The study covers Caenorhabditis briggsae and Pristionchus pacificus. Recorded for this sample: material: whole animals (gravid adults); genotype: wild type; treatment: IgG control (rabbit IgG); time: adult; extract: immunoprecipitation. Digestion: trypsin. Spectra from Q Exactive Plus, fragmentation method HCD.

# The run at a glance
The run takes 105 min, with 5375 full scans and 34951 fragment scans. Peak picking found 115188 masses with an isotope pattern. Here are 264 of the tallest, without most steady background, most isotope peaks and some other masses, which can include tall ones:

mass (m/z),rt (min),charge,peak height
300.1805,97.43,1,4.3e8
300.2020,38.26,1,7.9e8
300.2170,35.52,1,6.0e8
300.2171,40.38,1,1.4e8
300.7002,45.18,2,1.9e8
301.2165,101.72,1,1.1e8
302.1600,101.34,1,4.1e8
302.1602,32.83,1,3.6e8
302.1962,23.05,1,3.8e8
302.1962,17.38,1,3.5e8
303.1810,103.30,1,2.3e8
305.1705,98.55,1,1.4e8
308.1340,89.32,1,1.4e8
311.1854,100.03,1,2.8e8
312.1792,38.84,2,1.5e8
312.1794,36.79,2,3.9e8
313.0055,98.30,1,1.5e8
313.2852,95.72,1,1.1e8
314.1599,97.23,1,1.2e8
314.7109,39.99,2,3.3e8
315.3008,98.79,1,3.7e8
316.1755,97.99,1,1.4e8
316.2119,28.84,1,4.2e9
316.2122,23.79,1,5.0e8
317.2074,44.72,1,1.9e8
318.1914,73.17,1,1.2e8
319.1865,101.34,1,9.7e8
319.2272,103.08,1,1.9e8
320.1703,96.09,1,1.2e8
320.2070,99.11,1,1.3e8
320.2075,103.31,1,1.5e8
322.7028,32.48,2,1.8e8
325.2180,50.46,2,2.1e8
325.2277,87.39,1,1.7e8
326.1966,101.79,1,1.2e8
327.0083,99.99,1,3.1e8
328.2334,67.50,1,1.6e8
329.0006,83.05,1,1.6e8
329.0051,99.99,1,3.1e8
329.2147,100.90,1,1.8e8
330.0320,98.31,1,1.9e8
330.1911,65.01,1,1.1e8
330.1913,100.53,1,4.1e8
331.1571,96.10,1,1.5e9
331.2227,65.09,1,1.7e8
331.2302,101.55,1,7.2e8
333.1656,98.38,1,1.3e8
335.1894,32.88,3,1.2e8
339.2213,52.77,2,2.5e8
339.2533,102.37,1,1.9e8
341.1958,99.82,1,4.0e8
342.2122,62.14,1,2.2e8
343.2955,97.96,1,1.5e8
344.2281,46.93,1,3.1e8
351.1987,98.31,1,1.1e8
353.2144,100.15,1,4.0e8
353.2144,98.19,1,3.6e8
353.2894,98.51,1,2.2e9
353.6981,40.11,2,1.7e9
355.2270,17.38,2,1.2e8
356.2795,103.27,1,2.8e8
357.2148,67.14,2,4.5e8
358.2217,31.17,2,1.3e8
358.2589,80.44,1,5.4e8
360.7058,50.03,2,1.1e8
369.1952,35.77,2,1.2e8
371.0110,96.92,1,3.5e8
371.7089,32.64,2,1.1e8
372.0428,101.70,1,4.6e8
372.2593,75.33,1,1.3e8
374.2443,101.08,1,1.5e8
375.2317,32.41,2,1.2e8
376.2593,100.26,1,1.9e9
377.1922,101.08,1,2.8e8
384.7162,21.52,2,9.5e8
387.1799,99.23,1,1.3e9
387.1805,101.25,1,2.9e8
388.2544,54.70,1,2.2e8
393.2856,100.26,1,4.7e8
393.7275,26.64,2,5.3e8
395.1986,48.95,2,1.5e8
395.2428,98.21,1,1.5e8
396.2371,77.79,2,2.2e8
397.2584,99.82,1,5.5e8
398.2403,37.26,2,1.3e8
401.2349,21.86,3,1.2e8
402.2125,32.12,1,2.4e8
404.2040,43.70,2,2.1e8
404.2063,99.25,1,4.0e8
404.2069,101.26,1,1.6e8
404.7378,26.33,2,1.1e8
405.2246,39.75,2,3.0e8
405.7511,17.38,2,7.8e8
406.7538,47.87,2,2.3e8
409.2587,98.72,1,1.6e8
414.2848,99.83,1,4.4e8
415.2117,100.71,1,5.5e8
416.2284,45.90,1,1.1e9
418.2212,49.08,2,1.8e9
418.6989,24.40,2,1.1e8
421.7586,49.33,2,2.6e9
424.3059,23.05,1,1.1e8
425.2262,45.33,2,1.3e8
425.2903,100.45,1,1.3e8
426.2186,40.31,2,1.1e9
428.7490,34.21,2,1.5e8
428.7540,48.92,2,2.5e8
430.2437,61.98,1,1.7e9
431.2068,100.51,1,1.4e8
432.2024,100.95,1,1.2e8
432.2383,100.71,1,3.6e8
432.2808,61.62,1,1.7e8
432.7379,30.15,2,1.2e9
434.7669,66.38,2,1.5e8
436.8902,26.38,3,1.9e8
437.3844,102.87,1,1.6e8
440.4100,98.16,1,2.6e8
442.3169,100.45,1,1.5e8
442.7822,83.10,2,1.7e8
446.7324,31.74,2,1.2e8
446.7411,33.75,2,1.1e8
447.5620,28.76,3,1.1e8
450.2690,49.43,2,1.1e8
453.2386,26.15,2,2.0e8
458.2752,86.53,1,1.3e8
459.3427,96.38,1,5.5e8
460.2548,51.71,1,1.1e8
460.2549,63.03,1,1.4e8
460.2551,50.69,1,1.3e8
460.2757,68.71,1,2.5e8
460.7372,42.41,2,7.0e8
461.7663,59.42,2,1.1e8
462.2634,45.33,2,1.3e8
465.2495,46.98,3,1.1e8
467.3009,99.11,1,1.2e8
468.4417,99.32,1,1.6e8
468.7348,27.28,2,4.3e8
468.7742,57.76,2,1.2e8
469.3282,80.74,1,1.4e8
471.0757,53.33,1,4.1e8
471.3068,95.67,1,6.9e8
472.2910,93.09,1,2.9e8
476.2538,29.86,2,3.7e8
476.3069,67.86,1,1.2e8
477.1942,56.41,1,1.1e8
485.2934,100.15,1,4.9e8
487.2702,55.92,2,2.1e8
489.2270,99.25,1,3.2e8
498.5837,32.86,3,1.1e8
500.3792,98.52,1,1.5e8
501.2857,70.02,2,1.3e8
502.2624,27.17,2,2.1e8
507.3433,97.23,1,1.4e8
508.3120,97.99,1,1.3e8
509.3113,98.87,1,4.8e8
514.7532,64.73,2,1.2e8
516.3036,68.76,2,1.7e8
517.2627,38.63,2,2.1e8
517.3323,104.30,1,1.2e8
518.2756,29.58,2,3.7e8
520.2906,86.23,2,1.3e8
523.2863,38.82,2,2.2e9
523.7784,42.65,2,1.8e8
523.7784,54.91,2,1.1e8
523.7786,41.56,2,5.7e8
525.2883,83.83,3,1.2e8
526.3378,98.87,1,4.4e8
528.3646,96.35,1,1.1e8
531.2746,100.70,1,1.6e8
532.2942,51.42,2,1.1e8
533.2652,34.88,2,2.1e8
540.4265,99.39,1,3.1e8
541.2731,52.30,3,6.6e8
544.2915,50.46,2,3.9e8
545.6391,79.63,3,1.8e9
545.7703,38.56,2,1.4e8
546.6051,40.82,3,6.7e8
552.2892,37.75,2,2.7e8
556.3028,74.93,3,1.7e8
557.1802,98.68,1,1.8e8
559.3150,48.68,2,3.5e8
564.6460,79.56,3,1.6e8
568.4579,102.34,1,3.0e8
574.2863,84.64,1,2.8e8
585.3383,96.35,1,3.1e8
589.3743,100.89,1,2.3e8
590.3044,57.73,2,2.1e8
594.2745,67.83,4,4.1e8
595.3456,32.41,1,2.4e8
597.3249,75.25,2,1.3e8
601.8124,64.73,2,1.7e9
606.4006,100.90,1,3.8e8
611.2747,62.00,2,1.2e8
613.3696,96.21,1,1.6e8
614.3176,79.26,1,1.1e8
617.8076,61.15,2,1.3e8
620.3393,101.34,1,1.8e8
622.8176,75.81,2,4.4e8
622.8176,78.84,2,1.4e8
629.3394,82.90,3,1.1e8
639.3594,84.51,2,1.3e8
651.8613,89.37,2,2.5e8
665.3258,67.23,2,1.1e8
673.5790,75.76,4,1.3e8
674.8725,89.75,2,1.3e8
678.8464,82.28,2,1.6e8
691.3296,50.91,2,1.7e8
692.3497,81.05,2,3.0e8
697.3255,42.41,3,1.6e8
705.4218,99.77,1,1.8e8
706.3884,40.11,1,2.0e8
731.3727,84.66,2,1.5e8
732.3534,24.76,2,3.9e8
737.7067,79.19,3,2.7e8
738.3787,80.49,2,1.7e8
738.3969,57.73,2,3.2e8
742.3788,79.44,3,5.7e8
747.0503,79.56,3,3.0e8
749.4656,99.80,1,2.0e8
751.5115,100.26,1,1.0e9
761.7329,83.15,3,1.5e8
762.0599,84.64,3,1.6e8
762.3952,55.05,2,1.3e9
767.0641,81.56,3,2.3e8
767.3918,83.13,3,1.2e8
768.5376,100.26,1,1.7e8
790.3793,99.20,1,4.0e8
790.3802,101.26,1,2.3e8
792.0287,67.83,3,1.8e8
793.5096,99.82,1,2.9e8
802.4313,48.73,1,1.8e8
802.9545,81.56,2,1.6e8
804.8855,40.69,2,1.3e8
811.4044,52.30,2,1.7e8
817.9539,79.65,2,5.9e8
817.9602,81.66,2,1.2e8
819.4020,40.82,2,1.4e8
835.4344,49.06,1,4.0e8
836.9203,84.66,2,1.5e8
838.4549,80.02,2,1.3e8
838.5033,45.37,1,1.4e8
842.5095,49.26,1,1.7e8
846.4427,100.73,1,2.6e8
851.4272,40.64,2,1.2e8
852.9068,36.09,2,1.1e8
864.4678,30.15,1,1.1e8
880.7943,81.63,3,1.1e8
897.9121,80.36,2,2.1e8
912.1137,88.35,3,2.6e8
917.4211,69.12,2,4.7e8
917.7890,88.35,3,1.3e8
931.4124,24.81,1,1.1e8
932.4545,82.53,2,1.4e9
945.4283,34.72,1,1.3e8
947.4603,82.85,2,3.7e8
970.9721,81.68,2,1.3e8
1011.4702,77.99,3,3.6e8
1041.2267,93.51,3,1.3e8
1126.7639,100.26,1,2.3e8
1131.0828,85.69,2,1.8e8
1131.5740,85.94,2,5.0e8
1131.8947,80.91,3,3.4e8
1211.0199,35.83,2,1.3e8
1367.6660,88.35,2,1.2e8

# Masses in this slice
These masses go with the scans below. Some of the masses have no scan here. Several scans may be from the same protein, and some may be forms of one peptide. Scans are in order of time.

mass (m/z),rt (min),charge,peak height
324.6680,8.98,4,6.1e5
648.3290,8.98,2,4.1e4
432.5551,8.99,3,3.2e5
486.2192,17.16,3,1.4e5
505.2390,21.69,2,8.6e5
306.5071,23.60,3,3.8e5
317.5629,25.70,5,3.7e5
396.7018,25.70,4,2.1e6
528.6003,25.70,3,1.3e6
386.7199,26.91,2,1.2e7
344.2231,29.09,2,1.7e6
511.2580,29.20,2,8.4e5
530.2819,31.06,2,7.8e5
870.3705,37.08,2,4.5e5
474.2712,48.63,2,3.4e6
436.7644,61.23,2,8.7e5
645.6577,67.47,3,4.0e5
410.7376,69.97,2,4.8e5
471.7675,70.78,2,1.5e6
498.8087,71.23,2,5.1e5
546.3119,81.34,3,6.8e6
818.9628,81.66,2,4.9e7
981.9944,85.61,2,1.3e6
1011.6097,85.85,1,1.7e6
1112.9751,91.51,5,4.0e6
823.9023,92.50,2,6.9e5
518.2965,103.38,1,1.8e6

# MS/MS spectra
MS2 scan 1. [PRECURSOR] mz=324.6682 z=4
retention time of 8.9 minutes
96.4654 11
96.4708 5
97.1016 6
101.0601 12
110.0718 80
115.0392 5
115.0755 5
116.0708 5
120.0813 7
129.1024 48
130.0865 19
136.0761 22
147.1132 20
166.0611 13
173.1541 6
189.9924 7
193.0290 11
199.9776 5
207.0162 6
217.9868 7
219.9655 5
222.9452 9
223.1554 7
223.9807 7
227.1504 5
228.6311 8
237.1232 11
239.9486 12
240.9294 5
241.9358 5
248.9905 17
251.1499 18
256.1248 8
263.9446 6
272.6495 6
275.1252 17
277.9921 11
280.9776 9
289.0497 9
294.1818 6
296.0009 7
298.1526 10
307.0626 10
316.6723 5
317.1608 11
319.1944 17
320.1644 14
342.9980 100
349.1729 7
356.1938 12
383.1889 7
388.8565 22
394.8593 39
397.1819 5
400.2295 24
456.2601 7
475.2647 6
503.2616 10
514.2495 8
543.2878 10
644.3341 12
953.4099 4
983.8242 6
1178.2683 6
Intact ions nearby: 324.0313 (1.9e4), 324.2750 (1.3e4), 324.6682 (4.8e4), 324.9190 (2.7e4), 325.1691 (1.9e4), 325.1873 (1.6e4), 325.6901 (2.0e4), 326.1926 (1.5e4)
Assignment: IHHTYTSHATK
Confidence in the match: almost certain
Source protein: Fat-2 (WBGene00108288, A0A454Y0M5, Pristionchus pacificus)
Assigned peaks: 110.0718 [imm(H)], 116.0708 [y2-NH3++], 129.1024 [y1-H2O], 130.0865 [y1-NH3], 136.0761 [imm(Y)], 147.1132 [y1], 223.1554 [a2], 228.6311 [y4++], 251.1499 [b2], 319.1944 [y3], 320.1644 [p-H2O++++], 349.1729 [y9+++], 394.8593 [y10+++], 397.1819 [internal TSHA], 456.2601 [y4], 514.2495 [y9-H2O++], 543.2878 [y5], 644.3341 [y6]

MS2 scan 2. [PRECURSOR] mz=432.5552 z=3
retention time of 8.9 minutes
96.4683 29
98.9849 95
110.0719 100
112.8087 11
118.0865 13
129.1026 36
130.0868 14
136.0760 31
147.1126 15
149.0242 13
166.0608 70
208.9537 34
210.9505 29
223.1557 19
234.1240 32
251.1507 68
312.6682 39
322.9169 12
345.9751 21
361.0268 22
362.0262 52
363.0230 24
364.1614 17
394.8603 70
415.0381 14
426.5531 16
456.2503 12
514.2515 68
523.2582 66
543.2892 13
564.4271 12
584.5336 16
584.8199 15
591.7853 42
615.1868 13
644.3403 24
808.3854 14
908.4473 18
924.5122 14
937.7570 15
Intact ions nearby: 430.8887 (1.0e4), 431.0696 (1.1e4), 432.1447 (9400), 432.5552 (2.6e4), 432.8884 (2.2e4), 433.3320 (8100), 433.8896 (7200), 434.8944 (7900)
Same neutral mass as scan 1, in a different charge state and at about the same time. The peaks in common include scan 1's b2, y1, y4, y5, y6 and y10+++.
Assignment: IHHTYTSHATK
Confidence in the match: almost certain
Source protein: Fat-2 (WBGene00108288, A0A454Y0M5, Pristionchus pacificus)
Assigned peaks: 110.0719 [imm(H)], 129.1026 [y1-H2O], 130.0868 [y1-NH3], 136.0760 [imm(Y)], 147.1126 [y1], 223.1557 [a2], 251.1507 [b2], 394.8603 [y10+++], 426.5531 [p-H2O+++], 456.2503 [y4], 514.2515 [y9-H2O++], 523.2582 [y9++], 543.2892 [y5], 591.7853 [y10++], 644.3403 [y6], 908.4473 [y8]

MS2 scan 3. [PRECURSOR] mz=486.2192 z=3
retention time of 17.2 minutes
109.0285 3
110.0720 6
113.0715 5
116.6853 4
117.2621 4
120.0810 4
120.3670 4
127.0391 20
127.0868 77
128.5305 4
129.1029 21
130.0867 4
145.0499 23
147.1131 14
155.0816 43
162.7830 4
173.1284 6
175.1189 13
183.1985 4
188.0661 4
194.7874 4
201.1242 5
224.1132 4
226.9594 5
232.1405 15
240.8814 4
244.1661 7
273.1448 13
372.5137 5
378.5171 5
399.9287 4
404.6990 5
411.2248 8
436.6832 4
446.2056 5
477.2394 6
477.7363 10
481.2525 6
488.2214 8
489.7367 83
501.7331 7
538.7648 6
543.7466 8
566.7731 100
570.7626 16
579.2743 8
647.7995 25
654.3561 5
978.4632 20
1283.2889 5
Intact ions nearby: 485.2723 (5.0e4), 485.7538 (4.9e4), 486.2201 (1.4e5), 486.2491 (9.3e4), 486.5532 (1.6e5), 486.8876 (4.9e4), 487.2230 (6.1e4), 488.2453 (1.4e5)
Assignment: unknown

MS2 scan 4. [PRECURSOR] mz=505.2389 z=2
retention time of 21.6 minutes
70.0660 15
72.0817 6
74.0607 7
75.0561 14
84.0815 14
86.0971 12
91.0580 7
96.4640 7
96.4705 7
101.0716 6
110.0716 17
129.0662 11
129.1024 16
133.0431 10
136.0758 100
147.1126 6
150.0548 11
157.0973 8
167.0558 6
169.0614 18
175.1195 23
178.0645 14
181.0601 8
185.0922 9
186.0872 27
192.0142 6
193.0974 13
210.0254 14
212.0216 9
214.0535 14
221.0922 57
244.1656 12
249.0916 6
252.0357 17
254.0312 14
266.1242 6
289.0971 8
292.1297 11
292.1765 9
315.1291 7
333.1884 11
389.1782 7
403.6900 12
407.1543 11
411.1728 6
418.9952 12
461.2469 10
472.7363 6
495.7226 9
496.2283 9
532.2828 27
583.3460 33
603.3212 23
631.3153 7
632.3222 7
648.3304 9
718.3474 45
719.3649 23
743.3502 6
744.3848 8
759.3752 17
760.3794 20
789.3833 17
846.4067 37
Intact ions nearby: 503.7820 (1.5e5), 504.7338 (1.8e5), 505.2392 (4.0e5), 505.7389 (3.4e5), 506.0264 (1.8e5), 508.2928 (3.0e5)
Assignment: YGADAAQSAR
Confidence in the match: almost certain
Source protein: Carn_acyltransf domain-containing protein (WBGene00089713, A0A2A6BGM6, Pristionchus pacificus)
Assigned peaks: 101.0716 [imm(Q)], 129.0662 [internal GA], 136.0758 [imm(Y)], 175.1195 [y1], 193.0974 [a2], 221.0922 [b2], 292.1297 [b3], 315.1291 [internal GADA], 333.1884 [y3], 407.1543 [b4], 461.2469 [y4], 496.2283 [p-H2O++], 532.2828 [y5], 603.3212 [y6], 718.3474 [y7], 789.3833 [y8], 846.4067 [y9]

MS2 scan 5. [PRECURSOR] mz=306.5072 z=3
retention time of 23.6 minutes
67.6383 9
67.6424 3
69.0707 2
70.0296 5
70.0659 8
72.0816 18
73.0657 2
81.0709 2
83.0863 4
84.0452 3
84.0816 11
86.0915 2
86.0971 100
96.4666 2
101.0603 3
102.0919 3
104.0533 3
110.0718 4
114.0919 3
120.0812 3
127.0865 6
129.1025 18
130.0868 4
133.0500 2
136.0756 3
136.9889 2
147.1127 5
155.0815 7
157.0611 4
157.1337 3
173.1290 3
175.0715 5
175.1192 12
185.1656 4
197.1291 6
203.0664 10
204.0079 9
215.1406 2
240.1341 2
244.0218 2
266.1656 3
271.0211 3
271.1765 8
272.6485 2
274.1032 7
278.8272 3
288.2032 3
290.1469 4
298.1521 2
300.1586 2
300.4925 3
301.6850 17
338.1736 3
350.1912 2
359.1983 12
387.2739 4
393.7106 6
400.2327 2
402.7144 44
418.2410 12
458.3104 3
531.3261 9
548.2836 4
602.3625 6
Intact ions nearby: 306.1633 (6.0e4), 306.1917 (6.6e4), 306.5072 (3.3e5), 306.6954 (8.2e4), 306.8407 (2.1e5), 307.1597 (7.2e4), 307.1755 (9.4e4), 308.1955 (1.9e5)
Assignment: LSDALKDR
Confidence in the match: almost certain
Source protein: LIM domain-containing protein (WBGene00114092, A0A2A6CFX4, Pristionchus pacificus)
Assigned peaks: 84.0816 [imm(K-NH3)], 86.0971 [imm(L/I)], 173.1290 [a2], 175.0715 [internal SD-CO], 175.1192 [y1], 203.0664 [internal SD], 266.1656 [y4++], 274.1032 [internal SDA], 290.1469 [y2], 301.6850 [y5++], 350.1912 [y6-H2O++], 359.1983 [y6++], 393.7106 [y7-H2O++], 400.2327 [y3-H2O], 402.7144 [y7++], 418.2410 [y3], 531.3261 [y4], 602.3625 [y5]

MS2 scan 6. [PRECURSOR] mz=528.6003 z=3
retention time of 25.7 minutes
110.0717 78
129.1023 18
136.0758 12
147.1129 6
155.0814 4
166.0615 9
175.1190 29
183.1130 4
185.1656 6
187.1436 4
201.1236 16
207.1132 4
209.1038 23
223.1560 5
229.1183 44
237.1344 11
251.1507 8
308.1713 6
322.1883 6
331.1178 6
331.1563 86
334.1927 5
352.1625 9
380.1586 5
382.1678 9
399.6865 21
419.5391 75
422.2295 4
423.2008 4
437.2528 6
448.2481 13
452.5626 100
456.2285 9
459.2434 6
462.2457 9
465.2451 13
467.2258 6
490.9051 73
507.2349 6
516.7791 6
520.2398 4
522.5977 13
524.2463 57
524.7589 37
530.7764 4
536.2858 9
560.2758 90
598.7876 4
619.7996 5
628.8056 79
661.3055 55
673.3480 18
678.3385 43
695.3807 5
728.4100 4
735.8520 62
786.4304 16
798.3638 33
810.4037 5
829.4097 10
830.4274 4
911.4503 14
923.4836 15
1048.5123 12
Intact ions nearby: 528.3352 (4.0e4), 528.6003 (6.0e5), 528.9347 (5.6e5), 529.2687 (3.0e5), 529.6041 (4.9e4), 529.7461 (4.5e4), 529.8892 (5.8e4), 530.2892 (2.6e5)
Assignment: IDVHAHIHHGYER
Confidence in the match: almost certain
Source protein: Galectin (WBGene00098759, A0A2A6BK33, Pristionchus pacificus)
Assigned peaks: 110.0717 [imm(H)], 136.0758 [imm(Y)], 175.1190 [y1], 201.1236 [a2], 209.1038 [internal HA], 223.1560 [internal HI-CO], 229.1183 [b2], 237.1344 [internal VH], 251.1507 [internal HI], 308.1713 [internal VHA], 322.1883 [internal AHI], 331.1563 [y5++], 352.1625 [internal DVH], 399.6865 [y6++], 419.5391 [y10+++], 423.2008 [internal DVHA], 437.2528 [a4], 452.5626 [y11+++], 456.2285 [y7++], 459.2434 [internal HAHI], 462.2457 [b8++], 465.2451 [b4], 467.2258 [y3], 490.9051 [y12+++], 522.5977 [p-H2O+++], 524.2463 [y4], 524.7589 [y8++], 530.7764 [b9++], 536.2858 [b5], 560.2758 [y9++], 619.7996 [y10-H2O++], 628.8056 [y10++], 661.3055 [y5], 673.3480 [b6], 678.3385 [y11++], 735.8520 [y12++], 786.4304 [b7], 798.3638 [y6], 911.4503 [y7], 923.4836 [b8], 1048.5123 [y8]

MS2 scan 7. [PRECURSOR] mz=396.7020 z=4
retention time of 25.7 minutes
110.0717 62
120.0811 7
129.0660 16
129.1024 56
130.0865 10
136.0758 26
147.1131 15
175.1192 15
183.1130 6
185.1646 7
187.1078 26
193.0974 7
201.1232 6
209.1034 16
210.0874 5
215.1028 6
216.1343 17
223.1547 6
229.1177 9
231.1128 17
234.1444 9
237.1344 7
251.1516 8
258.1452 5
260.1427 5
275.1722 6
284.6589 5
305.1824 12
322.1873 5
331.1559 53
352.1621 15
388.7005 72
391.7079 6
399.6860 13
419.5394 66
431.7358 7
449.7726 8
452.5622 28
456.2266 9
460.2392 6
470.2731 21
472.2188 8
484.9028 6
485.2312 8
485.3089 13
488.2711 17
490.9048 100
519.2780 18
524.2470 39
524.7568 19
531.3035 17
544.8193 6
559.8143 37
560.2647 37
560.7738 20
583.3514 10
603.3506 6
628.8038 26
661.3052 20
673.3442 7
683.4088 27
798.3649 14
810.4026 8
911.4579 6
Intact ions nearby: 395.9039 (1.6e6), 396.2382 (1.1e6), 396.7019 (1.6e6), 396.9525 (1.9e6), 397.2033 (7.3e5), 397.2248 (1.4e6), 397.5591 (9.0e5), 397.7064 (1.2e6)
Same neutral mass as scan 6, in a different charge state and at about the same time. Shared peaks include scan 6's y6, y6++, y7++, y8++, y10++, y10+++, y11+++ and y12+++.
Assignment: IDVHAHIHHGYER
Confidence in the match: almost certain
Source protein: Galectin (WBGene00098759, A0A2A6BK33, Pristionchus pacificus)
Assigned peaks: 110.0717 [imm(H)], 136.0758 [imm(Y)], 175.1192 [y1], 187.1078 [internal DV-CO], 201.1232 [a2], 209.1034 [internal HA], 215.1028 [internal DV], 223.1547 [internal HI-CO], 229.1177 [b2], 237.1344 [internal VH], 251.1516 [internal HI], 322.1873 [internal AHI], 331.1559 [y5++], 352.1621 [internal DVH], 399.6860 [y6++], 419.5394 [y10+++], 452.5622 [y11+++], 456.2266 [y7++], 490.9048 [y12+++], 524.2470 [y4], 524.7568 [y8++], 628.8038 [y10++], 661.3052 [y5], 673.3442 [b6], 798.3649 [y6]

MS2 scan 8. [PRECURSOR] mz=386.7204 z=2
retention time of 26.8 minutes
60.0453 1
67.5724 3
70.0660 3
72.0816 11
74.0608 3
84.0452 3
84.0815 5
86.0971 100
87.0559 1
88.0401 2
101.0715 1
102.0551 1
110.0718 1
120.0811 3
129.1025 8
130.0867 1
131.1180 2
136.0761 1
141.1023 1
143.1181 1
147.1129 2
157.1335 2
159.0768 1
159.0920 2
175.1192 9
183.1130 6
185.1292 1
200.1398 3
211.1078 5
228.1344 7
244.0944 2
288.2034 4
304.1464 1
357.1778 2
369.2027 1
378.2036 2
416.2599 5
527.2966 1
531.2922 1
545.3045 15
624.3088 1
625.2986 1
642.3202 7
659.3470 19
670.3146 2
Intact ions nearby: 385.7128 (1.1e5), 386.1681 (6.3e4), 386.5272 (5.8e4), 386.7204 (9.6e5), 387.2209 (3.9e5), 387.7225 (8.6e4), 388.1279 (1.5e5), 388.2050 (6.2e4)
Assignment: INELGAR
Confidence in the match: more likely than not
Assigned peaks: 84.0452 [imm(E-H2O)], 86.0971 [imm(L/I)], 87.0559 [imm(N)], 102.0551 [imm(E)], 175.1192 [y1], 200.1398 [a2], 211.1078 [b2-NH3], 228.1344 [b2], 244.0944 [internal NE], 357.1778 [b3], 378.2036 [p-NH3++], 416.2599 [y4], 527.2966 [y5-H2O], 545.3045 [y5], 642.3202 [y6-NH3], 659.3470 [y6]

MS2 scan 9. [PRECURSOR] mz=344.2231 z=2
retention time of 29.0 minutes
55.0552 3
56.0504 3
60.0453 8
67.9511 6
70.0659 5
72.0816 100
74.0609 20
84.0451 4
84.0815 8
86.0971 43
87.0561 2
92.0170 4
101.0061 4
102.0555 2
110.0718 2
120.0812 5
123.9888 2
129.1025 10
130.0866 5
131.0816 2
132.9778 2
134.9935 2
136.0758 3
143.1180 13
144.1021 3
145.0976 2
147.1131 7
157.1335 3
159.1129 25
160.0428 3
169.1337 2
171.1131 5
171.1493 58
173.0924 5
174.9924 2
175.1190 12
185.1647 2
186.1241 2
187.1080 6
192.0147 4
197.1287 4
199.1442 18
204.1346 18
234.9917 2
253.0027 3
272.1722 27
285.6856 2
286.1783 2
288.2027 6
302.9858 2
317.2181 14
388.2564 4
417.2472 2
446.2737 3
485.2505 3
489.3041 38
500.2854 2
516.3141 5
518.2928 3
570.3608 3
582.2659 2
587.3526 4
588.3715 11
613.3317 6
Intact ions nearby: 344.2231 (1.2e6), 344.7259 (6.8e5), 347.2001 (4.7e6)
Assignment: VVTALGK
Confidence in the match: almost certain
Source protein: LIM domain-containing protein (WBGene00114092, A0A2A6CFX4, Pristionchus pacificus)
Assigned peaks: 72.0816 [imm(V)], 74.0609 [imm(T)], 84.0815 [imm(K-NH3)], 86.0971 [imm(L/I)], 129.1025 [y1-H2O], 130.0866 [y1-NH3], 143.1180 [internal LG-CO], 145.0976 [internal TA-CO], 147.1131 [y1], 171.1131 [internal LG], 171.1493 [a2], 173.0924 [internal TA], 186.1241 [y2-H2O], 187.1080 [y2-NH3], 199.1442 [b2], 204.1346 [y2], 285.6856 [y6-H2O++], 286.1783 [y6-NH3++], 317.2181 [y3], 388.2564 [y4], 489.3041 [y5], 570.3608 [y6-H2O], 588.3715 [y6]

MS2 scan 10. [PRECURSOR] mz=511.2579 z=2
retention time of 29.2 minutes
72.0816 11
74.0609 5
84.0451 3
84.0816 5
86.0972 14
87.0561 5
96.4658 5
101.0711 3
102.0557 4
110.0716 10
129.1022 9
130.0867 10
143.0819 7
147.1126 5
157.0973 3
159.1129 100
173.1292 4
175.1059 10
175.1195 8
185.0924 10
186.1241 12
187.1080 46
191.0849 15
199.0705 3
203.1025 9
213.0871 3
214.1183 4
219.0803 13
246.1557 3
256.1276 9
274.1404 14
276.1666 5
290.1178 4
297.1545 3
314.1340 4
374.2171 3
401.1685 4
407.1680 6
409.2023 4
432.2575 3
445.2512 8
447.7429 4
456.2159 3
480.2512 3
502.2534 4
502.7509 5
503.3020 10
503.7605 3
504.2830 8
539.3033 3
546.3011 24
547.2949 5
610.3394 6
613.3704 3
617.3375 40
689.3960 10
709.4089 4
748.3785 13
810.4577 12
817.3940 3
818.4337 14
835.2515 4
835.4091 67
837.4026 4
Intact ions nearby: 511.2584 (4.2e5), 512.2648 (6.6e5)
Assignment: SVSMATAQAR
Confidence in the match: almost certain
Source protein: small monomeric GTPase (WBGene00090497, A0A2A6BRB8, Pristionchus pacificus)
Assigned peaks: 72.0816 [imm(V)], 74.0609 [imm(T)], 84.0451 [imm(Q-NH3)], 101.0711 [imm(Q)], 159.1129 [a2], 175.1195 [y1], 187.1080 [b2], 191.0849 [internal SM-CO], 219.0803 [internal SM], 246.1557 [y2], 256.1276 [b3-H2O], 274.1404 [b3], 290.1178 [internal SMA], 374.2171 [y3], 409.2023 [y8-H2O++], 445.2512 [y4], 502.2534 [p-H2O++], 502.7509 [p-NH3++], 546.3011 [y5], 617.3375 [y6], 748.3785 [y7], 817.3940 [y8-H2O], 835.4091 [y8]

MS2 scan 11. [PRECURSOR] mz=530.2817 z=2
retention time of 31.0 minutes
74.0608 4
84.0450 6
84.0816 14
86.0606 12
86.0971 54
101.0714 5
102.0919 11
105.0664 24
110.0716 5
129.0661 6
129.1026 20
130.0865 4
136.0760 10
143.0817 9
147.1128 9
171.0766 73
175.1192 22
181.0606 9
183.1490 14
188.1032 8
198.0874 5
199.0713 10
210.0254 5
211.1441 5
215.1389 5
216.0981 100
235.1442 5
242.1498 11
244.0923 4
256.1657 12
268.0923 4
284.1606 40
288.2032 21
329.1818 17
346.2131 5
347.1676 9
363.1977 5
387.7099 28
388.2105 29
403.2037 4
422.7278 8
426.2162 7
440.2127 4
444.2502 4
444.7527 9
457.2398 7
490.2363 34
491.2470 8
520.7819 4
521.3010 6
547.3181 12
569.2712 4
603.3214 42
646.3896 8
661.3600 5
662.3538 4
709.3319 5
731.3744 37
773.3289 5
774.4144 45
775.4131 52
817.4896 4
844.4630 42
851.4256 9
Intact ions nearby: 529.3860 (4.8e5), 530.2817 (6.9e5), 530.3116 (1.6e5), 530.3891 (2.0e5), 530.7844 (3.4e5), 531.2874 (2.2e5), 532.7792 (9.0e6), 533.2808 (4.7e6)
Assignment: NTLEQWLR
Confidence in the match: about even
Source protein: poly(ADP-ribose) glycohydrolase (L5515_012448, A0AAE9EYN5, Caenorhabditis briggsae), if the peptide is right
Assigned peaks: 74.0608 [imm(T)], 84.0450 [imm(E-H2O)], 86.0971 [imm(L/I)], 101.0714 [imm(Q)], 175.1192 [y1], 188.1032 [a2], 198.0874 [b2-H2O], 199.0713 [b2-NH3], 216.0981 [b2], 288.2032 [y2], 329.1818 [b3], 440.2127 [b4-H2O], 844.4630 [y6]

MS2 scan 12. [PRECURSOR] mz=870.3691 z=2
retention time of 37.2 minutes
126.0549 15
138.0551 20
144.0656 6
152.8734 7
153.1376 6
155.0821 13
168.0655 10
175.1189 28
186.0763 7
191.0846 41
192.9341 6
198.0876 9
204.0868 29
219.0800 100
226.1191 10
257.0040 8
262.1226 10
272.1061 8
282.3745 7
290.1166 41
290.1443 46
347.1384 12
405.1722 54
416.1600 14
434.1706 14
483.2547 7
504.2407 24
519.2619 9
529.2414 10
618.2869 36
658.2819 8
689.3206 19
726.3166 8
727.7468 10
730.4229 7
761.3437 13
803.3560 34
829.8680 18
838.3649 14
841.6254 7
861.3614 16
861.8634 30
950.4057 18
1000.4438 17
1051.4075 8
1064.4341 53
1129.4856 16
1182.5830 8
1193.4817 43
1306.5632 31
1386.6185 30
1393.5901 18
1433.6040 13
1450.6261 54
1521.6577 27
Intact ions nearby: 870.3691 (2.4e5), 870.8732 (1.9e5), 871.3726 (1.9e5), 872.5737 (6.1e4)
Assignment: M(+15.99)AAGSLENM(+15.99)NANVDDR
Confidence in the match: almost certain
Source protein: Daf-22.1a (WBGene00277512, A0A2A6CTW8, Pristionchus pacificus)
Assigned peaks: 155.0821 [b2-CH4SO], 175.1189 [y1], 191.0846 [a2], 219.0800 [b2], 226.1191 [b3-CH4SO], 262.1226 [a3], 272.1061 [b3-H2O], 290.1166 [b3], 290.1443 [y2], 347.1384 [b4], 405.1722 [y3], 416.1600 [b5-H2O], 434.1706 [b5], 483.2547 [b6-CH4SO], 504.2407 [y4], 529.2414 [b6-H2O], 618.2869 [y5], 658.2819 [b7-H2O], 689.3206 [y6], 761.3437 [y14++], 803.3560 [y7], 838.3649 [p-CH4SO++], 861.3614 [p-H2O++], 861.8634 [p-NH3++], 950.4057 [y8], 1000.4438 [y9-CH4SO], 1051.4075 [b10], 1064.4341 [y9], 1129.4856 [y10-CH4SO], 1193.4817 [y10], 1306.5632 [y11], 1386.6185 [y13-CH4SO], 1393.5901 [y12], 1433.6040 [y13-NH3], 1450.6261 [y13], 1521.6577 [y14]

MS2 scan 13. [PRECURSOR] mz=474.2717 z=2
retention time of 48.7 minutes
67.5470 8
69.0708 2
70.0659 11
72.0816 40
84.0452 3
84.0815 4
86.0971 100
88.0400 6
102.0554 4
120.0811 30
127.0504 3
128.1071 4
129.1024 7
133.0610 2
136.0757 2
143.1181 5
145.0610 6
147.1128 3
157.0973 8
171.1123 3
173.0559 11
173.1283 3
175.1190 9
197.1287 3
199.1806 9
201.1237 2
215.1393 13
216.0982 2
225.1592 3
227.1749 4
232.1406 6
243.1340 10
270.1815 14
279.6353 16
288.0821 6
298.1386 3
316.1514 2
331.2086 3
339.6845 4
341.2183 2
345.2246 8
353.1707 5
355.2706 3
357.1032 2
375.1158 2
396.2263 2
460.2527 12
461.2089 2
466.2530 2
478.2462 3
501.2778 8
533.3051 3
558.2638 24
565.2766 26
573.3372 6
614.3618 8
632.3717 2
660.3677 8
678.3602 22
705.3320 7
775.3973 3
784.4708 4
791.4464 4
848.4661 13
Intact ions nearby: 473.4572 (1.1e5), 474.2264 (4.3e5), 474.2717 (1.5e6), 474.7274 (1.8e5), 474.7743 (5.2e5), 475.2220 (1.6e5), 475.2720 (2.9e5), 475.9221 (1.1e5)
Assignment: VGIIDQFR
Confidence in the match: about even
Source protein: Nuclear receptor domain-containing protein (WBGene00304855, A0A8R1V573, Pristionchus pacificus), if the peptide is right
Assigned peaks: 72.0816 [imm(V)], 84.0452 [imm(Q-NH3)], 86.0971 [imm(L/I)], 88.0400 [imm(D)], 120.0811 [imm(F)], 129.1024 [a2], 143.1181 [internal GI-CO], 157.0973 [b2], 171.1123 [internal GI], 175.1190 [y1], 199.1806 [internal II-CO], 227.1749 [internal II], 270.1815 [b3], 339.6845 [y5++], 396.2263 [y6++], 565.2766 [y4], 678.3602 [y5], 791.4464 [y6], 848.4661 [y7]

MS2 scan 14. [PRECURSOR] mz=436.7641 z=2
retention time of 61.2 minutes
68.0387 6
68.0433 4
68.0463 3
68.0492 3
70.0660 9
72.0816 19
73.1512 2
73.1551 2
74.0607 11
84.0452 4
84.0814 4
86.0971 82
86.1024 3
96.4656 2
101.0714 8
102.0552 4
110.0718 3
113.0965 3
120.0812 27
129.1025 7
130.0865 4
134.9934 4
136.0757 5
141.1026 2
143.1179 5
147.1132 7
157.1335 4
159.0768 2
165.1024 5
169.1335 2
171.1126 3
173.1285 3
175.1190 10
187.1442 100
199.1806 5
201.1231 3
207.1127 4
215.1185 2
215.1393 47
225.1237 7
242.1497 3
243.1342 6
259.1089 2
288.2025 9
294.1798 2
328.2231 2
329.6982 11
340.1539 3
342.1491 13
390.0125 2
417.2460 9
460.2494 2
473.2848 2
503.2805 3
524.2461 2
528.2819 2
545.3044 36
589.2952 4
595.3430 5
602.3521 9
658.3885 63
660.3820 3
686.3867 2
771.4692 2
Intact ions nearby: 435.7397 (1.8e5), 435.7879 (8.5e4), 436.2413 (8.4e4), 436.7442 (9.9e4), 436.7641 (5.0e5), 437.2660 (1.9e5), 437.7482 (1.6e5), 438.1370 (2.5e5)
Assignment: TLIQELR
Confidence in the match: almost certain
Source protein: Npp-8 (WBGene00277021, A0A2A6BYE7, Pristionchus pacificus)
Assigned peaks: 74.0607 [a1], 84.0452 [imm(E-H2O)], 86.0971 [imm(L/I)], 101.0714 [imm(Q)], 102.0552 [imm(E)], 175.1190 [y1], 187.1442 [a2], 215.1393 [b2], 225.1237 [internal EL-H2O], 242.1497 [internal IQ], 243.1342 [internal EL], 288.2025 [y2], 328.2231 [b3], 329.6982 [y5++], 417.2460 [y3], 528.2819 [y4-NH3], 545.3044 [y4], 658.3885 [y5], 771.4692 [y6]

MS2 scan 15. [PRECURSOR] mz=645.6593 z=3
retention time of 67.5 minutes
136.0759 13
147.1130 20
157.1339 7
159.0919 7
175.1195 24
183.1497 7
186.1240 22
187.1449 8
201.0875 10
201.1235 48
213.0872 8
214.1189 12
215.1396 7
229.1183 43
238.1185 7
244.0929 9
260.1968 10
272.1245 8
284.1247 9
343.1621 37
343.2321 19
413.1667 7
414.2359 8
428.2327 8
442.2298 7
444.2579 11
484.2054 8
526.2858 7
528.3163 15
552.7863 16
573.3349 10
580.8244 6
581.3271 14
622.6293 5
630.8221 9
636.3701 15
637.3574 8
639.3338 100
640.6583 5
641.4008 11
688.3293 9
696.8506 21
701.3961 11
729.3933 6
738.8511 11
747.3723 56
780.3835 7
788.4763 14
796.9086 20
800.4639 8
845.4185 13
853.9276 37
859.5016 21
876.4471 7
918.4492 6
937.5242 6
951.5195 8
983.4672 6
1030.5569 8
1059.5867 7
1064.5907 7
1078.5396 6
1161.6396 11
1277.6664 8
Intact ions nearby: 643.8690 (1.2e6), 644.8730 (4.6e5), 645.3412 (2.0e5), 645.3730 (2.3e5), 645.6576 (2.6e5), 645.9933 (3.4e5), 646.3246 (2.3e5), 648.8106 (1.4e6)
Assignment: VENVTDPENHVQGILDR
Confidence in the match: almost certain
Source protein: Nucleolar GTP-binding protein 2 (WBGene00090658, A0A2A6BUH9, Pristionchus pacificus)
Assigned peaks: 175.1195 [y1], 186.1240 [internal NV-CO], 201.1235 [a2], 213.0872 [internal DP], 214.1189 [internal NV], 229.1183 [b2], 244.0929 [internal EN], 343.1621 [b3], 414.2359 [a4], 442.2298 [b4], 526.2858 [y9++], 573.3349 [y5], 630.8221 [y11-NH3++], 639.3338 [y11++], 688.3293 [y12-NH3++], 696.8506 [y12++], 701.3961 [y6], 747.3723 [y13++], 796.9086 [y14++], 800.4639 [y7], 845.4185 [y15-NH3++], 853.9276 [y15++], 918.4492 [y16++], 937.5242 [y8], 1277.6664 [y11]

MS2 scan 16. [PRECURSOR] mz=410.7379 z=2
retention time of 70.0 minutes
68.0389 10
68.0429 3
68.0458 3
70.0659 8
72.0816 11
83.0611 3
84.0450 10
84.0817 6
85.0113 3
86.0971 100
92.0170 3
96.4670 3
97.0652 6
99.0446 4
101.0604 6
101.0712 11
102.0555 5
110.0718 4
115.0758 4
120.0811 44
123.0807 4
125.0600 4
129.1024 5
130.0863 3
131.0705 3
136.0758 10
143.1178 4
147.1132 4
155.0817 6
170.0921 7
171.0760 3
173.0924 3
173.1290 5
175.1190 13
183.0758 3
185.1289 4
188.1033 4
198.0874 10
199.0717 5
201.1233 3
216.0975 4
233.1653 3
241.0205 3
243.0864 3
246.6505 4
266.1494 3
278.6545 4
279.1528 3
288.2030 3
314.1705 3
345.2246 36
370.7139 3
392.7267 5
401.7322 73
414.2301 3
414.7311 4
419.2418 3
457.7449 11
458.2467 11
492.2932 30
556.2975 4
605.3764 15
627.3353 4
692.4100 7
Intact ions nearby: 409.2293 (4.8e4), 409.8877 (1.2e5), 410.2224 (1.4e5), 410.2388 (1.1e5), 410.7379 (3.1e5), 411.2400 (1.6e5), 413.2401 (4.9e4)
Assignment: QSLFGLR
Confidence in the match: almost certain
Source protein: Npp-8 (WBGene00277021, A0A2A6BYE7, Pristionchus pacificus)
Assigned peaks: 84.0450 [imm(Q-NH3)], 86.0971 [imm(L/I)], 101.0712 [a1], 120.0811 [imm(F)], 173.1290 [internal SL-CO], 175.1190 [y1], 188.1033 [a2], 198.0874 [b2-H2O], 199.0717 [b2-NH3], 201.1233 [internal SL], 216.0975 [b2], 246.6505 [y4++], 288.2030 [y2], 345.2246 [y3], 401.7322 [p-H2O++], 492.2932 [y4], 605.3764 [y5], 692.4100 [y6]

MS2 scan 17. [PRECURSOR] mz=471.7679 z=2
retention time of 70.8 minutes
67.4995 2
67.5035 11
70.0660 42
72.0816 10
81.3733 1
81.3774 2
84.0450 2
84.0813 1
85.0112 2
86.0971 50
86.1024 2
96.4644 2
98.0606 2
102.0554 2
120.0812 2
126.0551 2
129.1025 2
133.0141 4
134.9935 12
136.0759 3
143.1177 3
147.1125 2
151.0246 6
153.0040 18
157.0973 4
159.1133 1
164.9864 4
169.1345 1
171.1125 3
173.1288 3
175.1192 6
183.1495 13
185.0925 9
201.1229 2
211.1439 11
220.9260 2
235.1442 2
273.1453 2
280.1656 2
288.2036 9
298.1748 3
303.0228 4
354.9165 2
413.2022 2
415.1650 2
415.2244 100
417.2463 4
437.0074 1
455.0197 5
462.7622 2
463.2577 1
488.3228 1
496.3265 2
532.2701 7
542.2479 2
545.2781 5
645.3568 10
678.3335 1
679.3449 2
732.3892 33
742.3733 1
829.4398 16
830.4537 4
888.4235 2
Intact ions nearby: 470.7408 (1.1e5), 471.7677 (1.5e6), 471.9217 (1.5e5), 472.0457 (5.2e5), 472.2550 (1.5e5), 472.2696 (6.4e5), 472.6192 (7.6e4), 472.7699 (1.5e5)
Assignment: LPSLDEIR
Confidence in the match: almost certain
Source protein: Fat-2 (WBGene00108288, A0A454Y0M5, Pristionchus pacificus)
Assigned peaks: 70.0660 [imm(P)], 84.0450 [imm(E-H2O)], 86.0971 [imm(L/I)], 102.0554 [imm(E)], 157.0973 [internal PS-CO], 173.1288 [internal SL-CO], 175.1192 [y1], 183.1495 [a2], 185.0925 [internal PS], 201.1229 [internal SL], 211.1439 [b2], 280.1656 [b3-H2O], 288.2036 [y2], 298.1748 [b3], 413.2022 [internal PSLD], 415.2244 [y7++], 417.2463 [y3], 462.7622 [p-H2O++], 463.2577 [p-NH3++], 532.2701 [y4], 542.2479 [internal PSLDE], 645.3568 [y5], 732.3892 [y6], 829.4398 [y7]

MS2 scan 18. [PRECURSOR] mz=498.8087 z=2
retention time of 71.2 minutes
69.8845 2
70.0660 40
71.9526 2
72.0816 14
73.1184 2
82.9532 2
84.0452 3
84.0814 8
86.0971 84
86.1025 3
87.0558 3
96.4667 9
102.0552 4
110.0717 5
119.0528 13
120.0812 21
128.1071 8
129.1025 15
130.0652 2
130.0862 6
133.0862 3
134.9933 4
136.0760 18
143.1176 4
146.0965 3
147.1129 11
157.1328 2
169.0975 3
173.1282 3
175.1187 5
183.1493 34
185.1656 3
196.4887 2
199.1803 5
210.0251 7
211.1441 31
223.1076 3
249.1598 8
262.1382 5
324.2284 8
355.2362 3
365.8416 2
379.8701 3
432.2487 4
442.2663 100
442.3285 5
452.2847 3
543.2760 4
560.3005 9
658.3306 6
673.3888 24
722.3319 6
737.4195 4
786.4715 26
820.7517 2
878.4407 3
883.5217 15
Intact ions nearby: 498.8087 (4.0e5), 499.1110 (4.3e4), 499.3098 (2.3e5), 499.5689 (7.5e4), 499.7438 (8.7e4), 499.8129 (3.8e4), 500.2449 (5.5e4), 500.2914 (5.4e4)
Assignment: LPLIQVADK
Confidence in the match: almost certain
Source protein: Npp-8 (WBGene00277021, A0A2A6BYE7, Pristionchus pacificus)
Assigned peaks: 70.0660 [imm(P)], 72.0816 [imm(V)], 84.0452 [imm(Q-NH3)], 84.0814 [imm(K-NH3)], 86.0971 [imm(L/I)], 129.1025 [y1-H2O], 130.0862 [y1-NH3], 147.1129 [y1], 183.1493 [a2], 211.1441 [b2], 262.1382 [y2], 324.2284 [b3], 355.2362 [internal LIQ], 432.2487 [y4], 442.2663 [y8++], 452.2847 [internal PLIQ], 543.2760 [y5-NH3], 560.3005 [y5], 673.3888 [y6], 786.4715 [y7], 883.5217 [y8]

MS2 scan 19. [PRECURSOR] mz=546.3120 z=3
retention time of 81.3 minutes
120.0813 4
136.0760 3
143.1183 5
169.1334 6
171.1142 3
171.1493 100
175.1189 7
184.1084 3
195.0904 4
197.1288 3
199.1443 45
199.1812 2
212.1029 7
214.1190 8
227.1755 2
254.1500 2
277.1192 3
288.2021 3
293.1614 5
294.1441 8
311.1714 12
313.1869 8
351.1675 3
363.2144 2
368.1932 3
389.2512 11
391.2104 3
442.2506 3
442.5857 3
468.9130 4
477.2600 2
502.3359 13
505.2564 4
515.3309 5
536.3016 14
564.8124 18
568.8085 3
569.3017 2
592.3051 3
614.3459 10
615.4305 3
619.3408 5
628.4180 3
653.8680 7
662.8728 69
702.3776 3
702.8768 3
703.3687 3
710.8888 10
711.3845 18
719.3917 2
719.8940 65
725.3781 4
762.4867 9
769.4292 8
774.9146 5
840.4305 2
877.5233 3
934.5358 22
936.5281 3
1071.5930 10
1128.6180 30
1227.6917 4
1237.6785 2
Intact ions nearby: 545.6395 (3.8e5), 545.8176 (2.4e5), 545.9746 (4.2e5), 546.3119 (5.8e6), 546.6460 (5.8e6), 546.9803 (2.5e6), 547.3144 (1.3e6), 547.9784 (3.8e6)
Assignment: VVNPVGHGDFLLTIR
Confidence in the match: almost certain
Source protein: Galectin (WBGene00098759, A0A2A6BK33, Pristionchus pacificus)
Assigned peaks: 120.0813 [imm(F)], 169.1334 [internal PV-CO], 171.1493 [a2], 175.1189 [y1], 184.1084 [internal NP-CO], 197.1288 [internal PV], 199.1443 [b2], 199.1812 [internal LL-CO], 212.1029 [internal NP], 214.1190 [internal VN], 227.1755 [internal LL], 254.1500 [internal PVG], 288.2021 [y2], 311.1714 [internal VNP], 313.1869 [b3], 368.1932 [internal NPVG], 389.2512 [y3], 391.2104 [internal PVGH], 442.2506 [y12+++], 442.5857 [y12+++ isotope], 502.3359 [y4], 536.3016 [y9++], 564.8124 [y10++], 614.3459 [y11++], 653.8680 [y12-H2O++], 662.8728 [y12++], 710.8888 [y13-H2O++], 711.3845 [y13-NH3++], 719.8940 [y13++], 762.4867 [y6], 769.4292 [y14++], 877.5233 [y7], 934.5358 [y8], 1071.5930 [y9], 1128.6180 [y10], 1227.6917 [y11]

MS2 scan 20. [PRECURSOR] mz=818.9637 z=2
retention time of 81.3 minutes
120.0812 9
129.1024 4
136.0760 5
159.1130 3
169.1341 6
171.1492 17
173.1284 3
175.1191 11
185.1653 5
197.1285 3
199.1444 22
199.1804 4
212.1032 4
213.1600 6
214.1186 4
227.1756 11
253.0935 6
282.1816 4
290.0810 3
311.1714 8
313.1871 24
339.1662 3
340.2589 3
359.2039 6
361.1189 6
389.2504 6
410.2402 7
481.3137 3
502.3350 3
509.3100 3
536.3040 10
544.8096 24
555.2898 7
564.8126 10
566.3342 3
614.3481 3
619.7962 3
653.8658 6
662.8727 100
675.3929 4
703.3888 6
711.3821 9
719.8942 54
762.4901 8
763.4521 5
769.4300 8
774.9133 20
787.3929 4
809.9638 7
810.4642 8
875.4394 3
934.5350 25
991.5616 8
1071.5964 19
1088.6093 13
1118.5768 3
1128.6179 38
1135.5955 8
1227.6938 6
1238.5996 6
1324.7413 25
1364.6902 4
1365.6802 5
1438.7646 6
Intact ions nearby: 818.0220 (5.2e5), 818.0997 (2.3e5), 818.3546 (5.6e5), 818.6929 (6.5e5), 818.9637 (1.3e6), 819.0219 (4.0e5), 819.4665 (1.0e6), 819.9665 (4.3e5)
Same neutral mass as scan 19, at another charge and at about the same time. Recurring here: that scan's y9++, y10, y10++, y11, y11++, y12++, y13++ and y14++.
Assignment: VVNPVGHGDFLLTIR
Confidence in the match: almost certain
Source protein: Galectin (WBGene00098759, A0A2A6BK33, Pristionchus pacificus)
Assigned peaks: 120.0812 [imm(F)], 169.1341 [internal PV-CO], 171.1492 [a2], 175.1191 [y1], 197.1285 [internal PV], 199.1444 [b2], 199.1804 [internal LL-CO], 212.1032 [internal NP], 214.1186 [internal VN], 227.1756 [internal LL], 311.1714 [internal VNP], 313.1871 [b3], 389.2504 [y3], 410.2402 [b4], 481.3137 [a5], 502.3350 [y4], 509.3100 [b5], 536.3040 [y9++], 564.8126 [y10++], 566.3342 [b6], 614.3481 [y11++], 653.8658 [y12-H2O++], 662.8727 [y12++], 675.3929 [a7], 703.3888 [b7], 711.3821 [y13-NH3++], 719.8942 [y13++], 762.4901 [y6], 769.4300 [y14++], 809.9638 [p-H2O++], 810.4642 [p-H2O++ isotope], 875.4394 [b9], 934.5350 [y8], 1071.5964 [y9], 1128.6179 [y10], 1135.5955 [b11], 1227.6938 [y11], 1324.7413 [y12]

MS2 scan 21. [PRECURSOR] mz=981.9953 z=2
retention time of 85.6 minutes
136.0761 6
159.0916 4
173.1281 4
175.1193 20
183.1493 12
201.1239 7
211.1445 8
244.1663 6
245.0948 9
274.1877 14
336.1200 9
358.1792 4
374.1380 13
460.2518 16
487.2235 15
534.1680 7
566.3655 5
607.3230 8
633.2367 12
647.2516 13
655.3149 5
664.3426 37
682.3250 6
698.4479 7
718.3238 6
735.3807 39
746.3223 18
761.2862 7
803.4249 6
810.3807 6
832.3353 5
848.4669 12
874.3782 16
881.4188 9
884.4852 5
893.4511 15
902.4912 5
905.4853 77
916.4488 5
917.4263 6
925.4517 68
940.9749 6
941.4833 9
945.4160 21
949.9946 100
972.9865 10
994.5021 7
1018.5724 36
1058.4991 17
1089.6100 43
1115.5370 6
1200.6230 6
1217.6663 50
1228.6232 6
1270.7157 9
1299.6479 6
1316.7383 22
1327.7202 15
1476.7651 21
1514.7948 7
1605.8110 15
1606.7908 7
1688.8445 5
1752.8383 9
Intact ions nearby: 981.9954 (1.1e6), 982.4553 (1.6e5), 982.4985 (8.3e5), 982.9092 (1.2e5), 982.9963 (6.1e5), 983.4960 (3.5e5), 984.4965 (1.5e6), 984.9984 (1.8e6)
Assignment: LPM(+15.99)EC(+57.02)VQALGLAGFGEVR
Confidence in the match: almost certain
Source protein: Galectin (WBGene00098759, A0A2A6BK33, Pristionchus pacificus)
Assigned peaks: 175.1193 [y1], 183.1493 [a2], 211.1445 [b2], 245.0948 [internal PM(+15.99)], 274.1877 [y2], 358.1792 [b3], 374.1380 [internal PM(+15.99)E], 460.2518 [y4], 487.2235 [b4], 534.1680 [internal PM(+15.99)EC(+57.02)], 607.3230 [y5], 633.2367 [internal PM(+15.99)EC(+57.02)V], 647.2516 [b5], 664.3426 [y6], 682.3250 [b6-CH4SO], 718.3238 [a6], 735.3807 [y7], 746.3223 [b6], 810.3807 [b7-CH4SO], 848.4669 [y8], 874.3782 [b7], 881.4188 [b8-CH4SO], 893.4511 [y17-CH4SO++], 905.4853 [y9], 916.4488 [y17-H2O++], 917.4263 [a8], 925.4517 [y17++], 945.4160 [b8], 949.9946 [p-CH4SO++], 972.9865 [p-H2O++], 994.5021 [b9-CH4SO], 1018.5724 [y10], 1058.4991 [b9], 1089.6100 [y11], 1217.6663 [y12], 1299.6479 [b12], 1316.7383 [y13], 1476.7651 [y14], 1605.8110 [y15], 1688.8445 [y16-CH4SO], 1752.8383 [y16]

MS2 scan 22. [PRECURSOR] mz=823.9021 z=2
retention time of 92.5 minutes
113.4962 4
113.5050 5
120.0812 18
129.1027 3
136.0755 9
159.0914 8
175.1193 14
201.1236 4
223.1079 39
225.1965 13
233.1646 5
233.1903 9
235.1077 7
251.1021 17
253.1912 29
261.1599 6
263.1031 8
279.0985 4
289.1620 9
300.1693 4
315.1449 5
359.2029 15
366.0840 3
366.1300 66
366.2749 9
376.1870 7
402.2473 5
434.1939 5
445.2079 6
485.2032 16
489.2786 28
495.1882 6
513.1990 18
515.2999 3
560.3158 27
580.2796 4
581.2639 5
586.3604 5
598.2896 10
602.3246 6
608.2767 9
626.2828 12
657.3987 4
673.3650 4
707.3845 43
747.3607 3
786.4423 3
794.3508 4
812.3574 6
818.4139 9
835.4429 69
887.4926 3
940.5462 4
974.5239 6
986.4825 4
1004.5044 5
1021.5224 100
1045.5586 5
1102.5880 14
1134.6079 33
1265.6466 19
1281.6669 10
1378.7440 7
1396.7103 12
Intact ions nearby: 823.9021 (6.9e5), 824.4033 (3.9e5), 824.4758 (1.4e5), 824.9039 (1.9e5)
Assignment: SYDFLWQFASLNR
Confidence in the match: almost certain
Source protein: Fat-2 (WBGene00108288, A0A454Y0M5, Pristionchus pacificus)
Assigned peaks: 120.0812 [imm(F)], 136.0755 [imm(Y)], 159.0914 [imm(W)], 175.1193 [y1], 201.1236 [internal SL], 223.1079 [a2], 233.1646 [internal FL-CO], 235.1077 [internal DF-CO], 251.1021 [b2], 261.1599 [internal FL], 263.1031 [internal DF], 279.0985 [internal YD], 289.1620 [y2], 300.1693 [internal LW], 315.1449 [internal WQ], 366.1300 [b3], 376.1870 [internal DFL], 402.2473 [y3], 485.2032 [a4], 489.2786 [y4], 495.1882 [b4-H2O], 513.1990 [b4], 560.3158 [y5], 598.2896 [a5], 608.2767 [b5-H2O], 626.2828 [b5], 707.3845 [y6], 794.3508 [b6-H2O], 812.3574 [b6], 818.4139 [y7-NH3], 835.4429 [y7], 1004.5044 [y8-NH3], 1021.5224 [y8], 1134.6079 [y9], 1281.6669 [y10], 1396.7103 [y11]

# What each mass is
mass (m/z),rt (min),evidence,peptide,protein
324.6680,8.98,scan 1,IHHTYTSHATK,Fat-2 (A0A454Y0M5)
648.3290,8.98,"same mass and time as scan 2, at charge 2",IHHTYTSHATK,Fat-2 (A0A454Y0M5)
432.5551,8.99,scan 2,IHHTYTSHATK,Fat-2 (A0A454Y0M5)
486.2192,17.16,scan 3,unassigned,-
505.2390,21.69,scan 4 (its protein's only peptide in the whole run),YGADAAQSAR,Carn_acyltransf domain-containing protein (A0A2A6BGM6) (rests on one peptide)
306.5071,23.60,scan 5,LSDALKDR,LIM domain-containing protein (A0A2A6CFX4)
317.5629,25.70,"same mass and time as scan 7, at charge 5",IDVHAHIHHGYER,Galectin (A0A2A6BK33)
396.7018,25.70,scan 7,IDVHAHIHHGYER,Galectin (A0A2A6BK33)
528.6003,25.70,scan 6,IDVHAHIHHGYER,Galectin (A0A2A6BK33)
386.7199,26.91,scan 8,INELGAR (uncertain),-
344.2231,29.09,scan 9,VVTALGK,LIM domain-containing protein (A0A2A6CFX4)
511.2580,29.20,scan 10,SVSMATAQAR,small monomeric GTPase (A0A2A6BRB8)
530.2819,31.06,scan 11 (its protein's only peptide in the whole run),NTLEQWLR (only a guess),"poly(ADP-ribose) glycohydrolase (A0AAE9EYN5), if the peptide is right (rests on one peptide)"
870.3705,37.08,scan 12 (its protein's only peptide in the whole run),M(+15.99)AAGSLENM(+15.99)NANVDDR,Daf-22.1a (A0A2A6CTW8) (rests on one peptide)
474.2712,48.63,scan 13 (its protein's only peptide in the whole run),VGIIDQFR (uncertain),"Nuclear receptor domain-containing protein (A0A8R1V573), if the peptide is right (rests on one peptide)"
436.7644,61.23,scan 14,TLIQELR,Npp-8 (A0A2A6BYE7)
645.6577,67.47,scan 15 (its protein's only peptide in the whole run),VENVTDPENHVQGILDR,Nucleolar GTP-binding protein 2 (A0A2A6BUH9) (rests on one peptide)
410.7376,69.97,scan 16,QSLFGLR,Npp-8 (A0A2A6BYE7)
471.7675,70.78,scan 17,LPSLDEIR,Fat-2 (A0A454Y0M5)
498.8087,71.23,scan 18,LPLIQVADK,Npp-8 (A0A2A6BYE7)
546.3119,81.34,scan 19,VVNPVGHGDFLLTIR,Galectin (A0A2A6BK33)
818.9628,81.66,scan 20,VVNPVGHGDFLLTIR,Galectin (A0A2A6BK33)
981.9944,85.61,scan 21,LPM(+15.99)EC(+57.02)VQALGLAGFGEVR,Galectin (A0A2A6BK33)
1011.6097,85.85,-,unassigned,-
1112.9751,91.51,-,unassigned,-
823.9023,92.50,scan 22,SYDFLWQFASLNR,Fat-2 (A0A454Y0M5)
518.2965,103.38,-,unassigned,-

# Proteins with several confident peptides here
- Scans 1, 2, 17 and 22: 3 peptides of Fat-2 (WBGene00108288, A0A454Y0M5, Pristionchus pacificus). These scans cover residues 21-28, 129-139 and 328-340 of its 362 residues.
- Scans 5 and 9: 2 peptides of LIM domain-containing protein (WBGene00114092, A0A2A6CFX4, Pristionchus pacificus). These scans cover residues 220-226 and 331-338 of its 358 residues.
- Scans 6, 7, 19, 20 and 21: 3 peptides of Galectin (WBGene00098759, A0A2A6BK33, Pristionchus pacificus). These scans cover residues 57-69, 112-126 and 148-165 of its 214 residues.
- Scans 14, 16 and 18: 3 peptides of Npp-8 (WBGene00277021, A0A2A6BYE7, Pristionchus pacificus). These scans cover residues 703-709, 837-845 and 1054-1060 of its 1298 residues.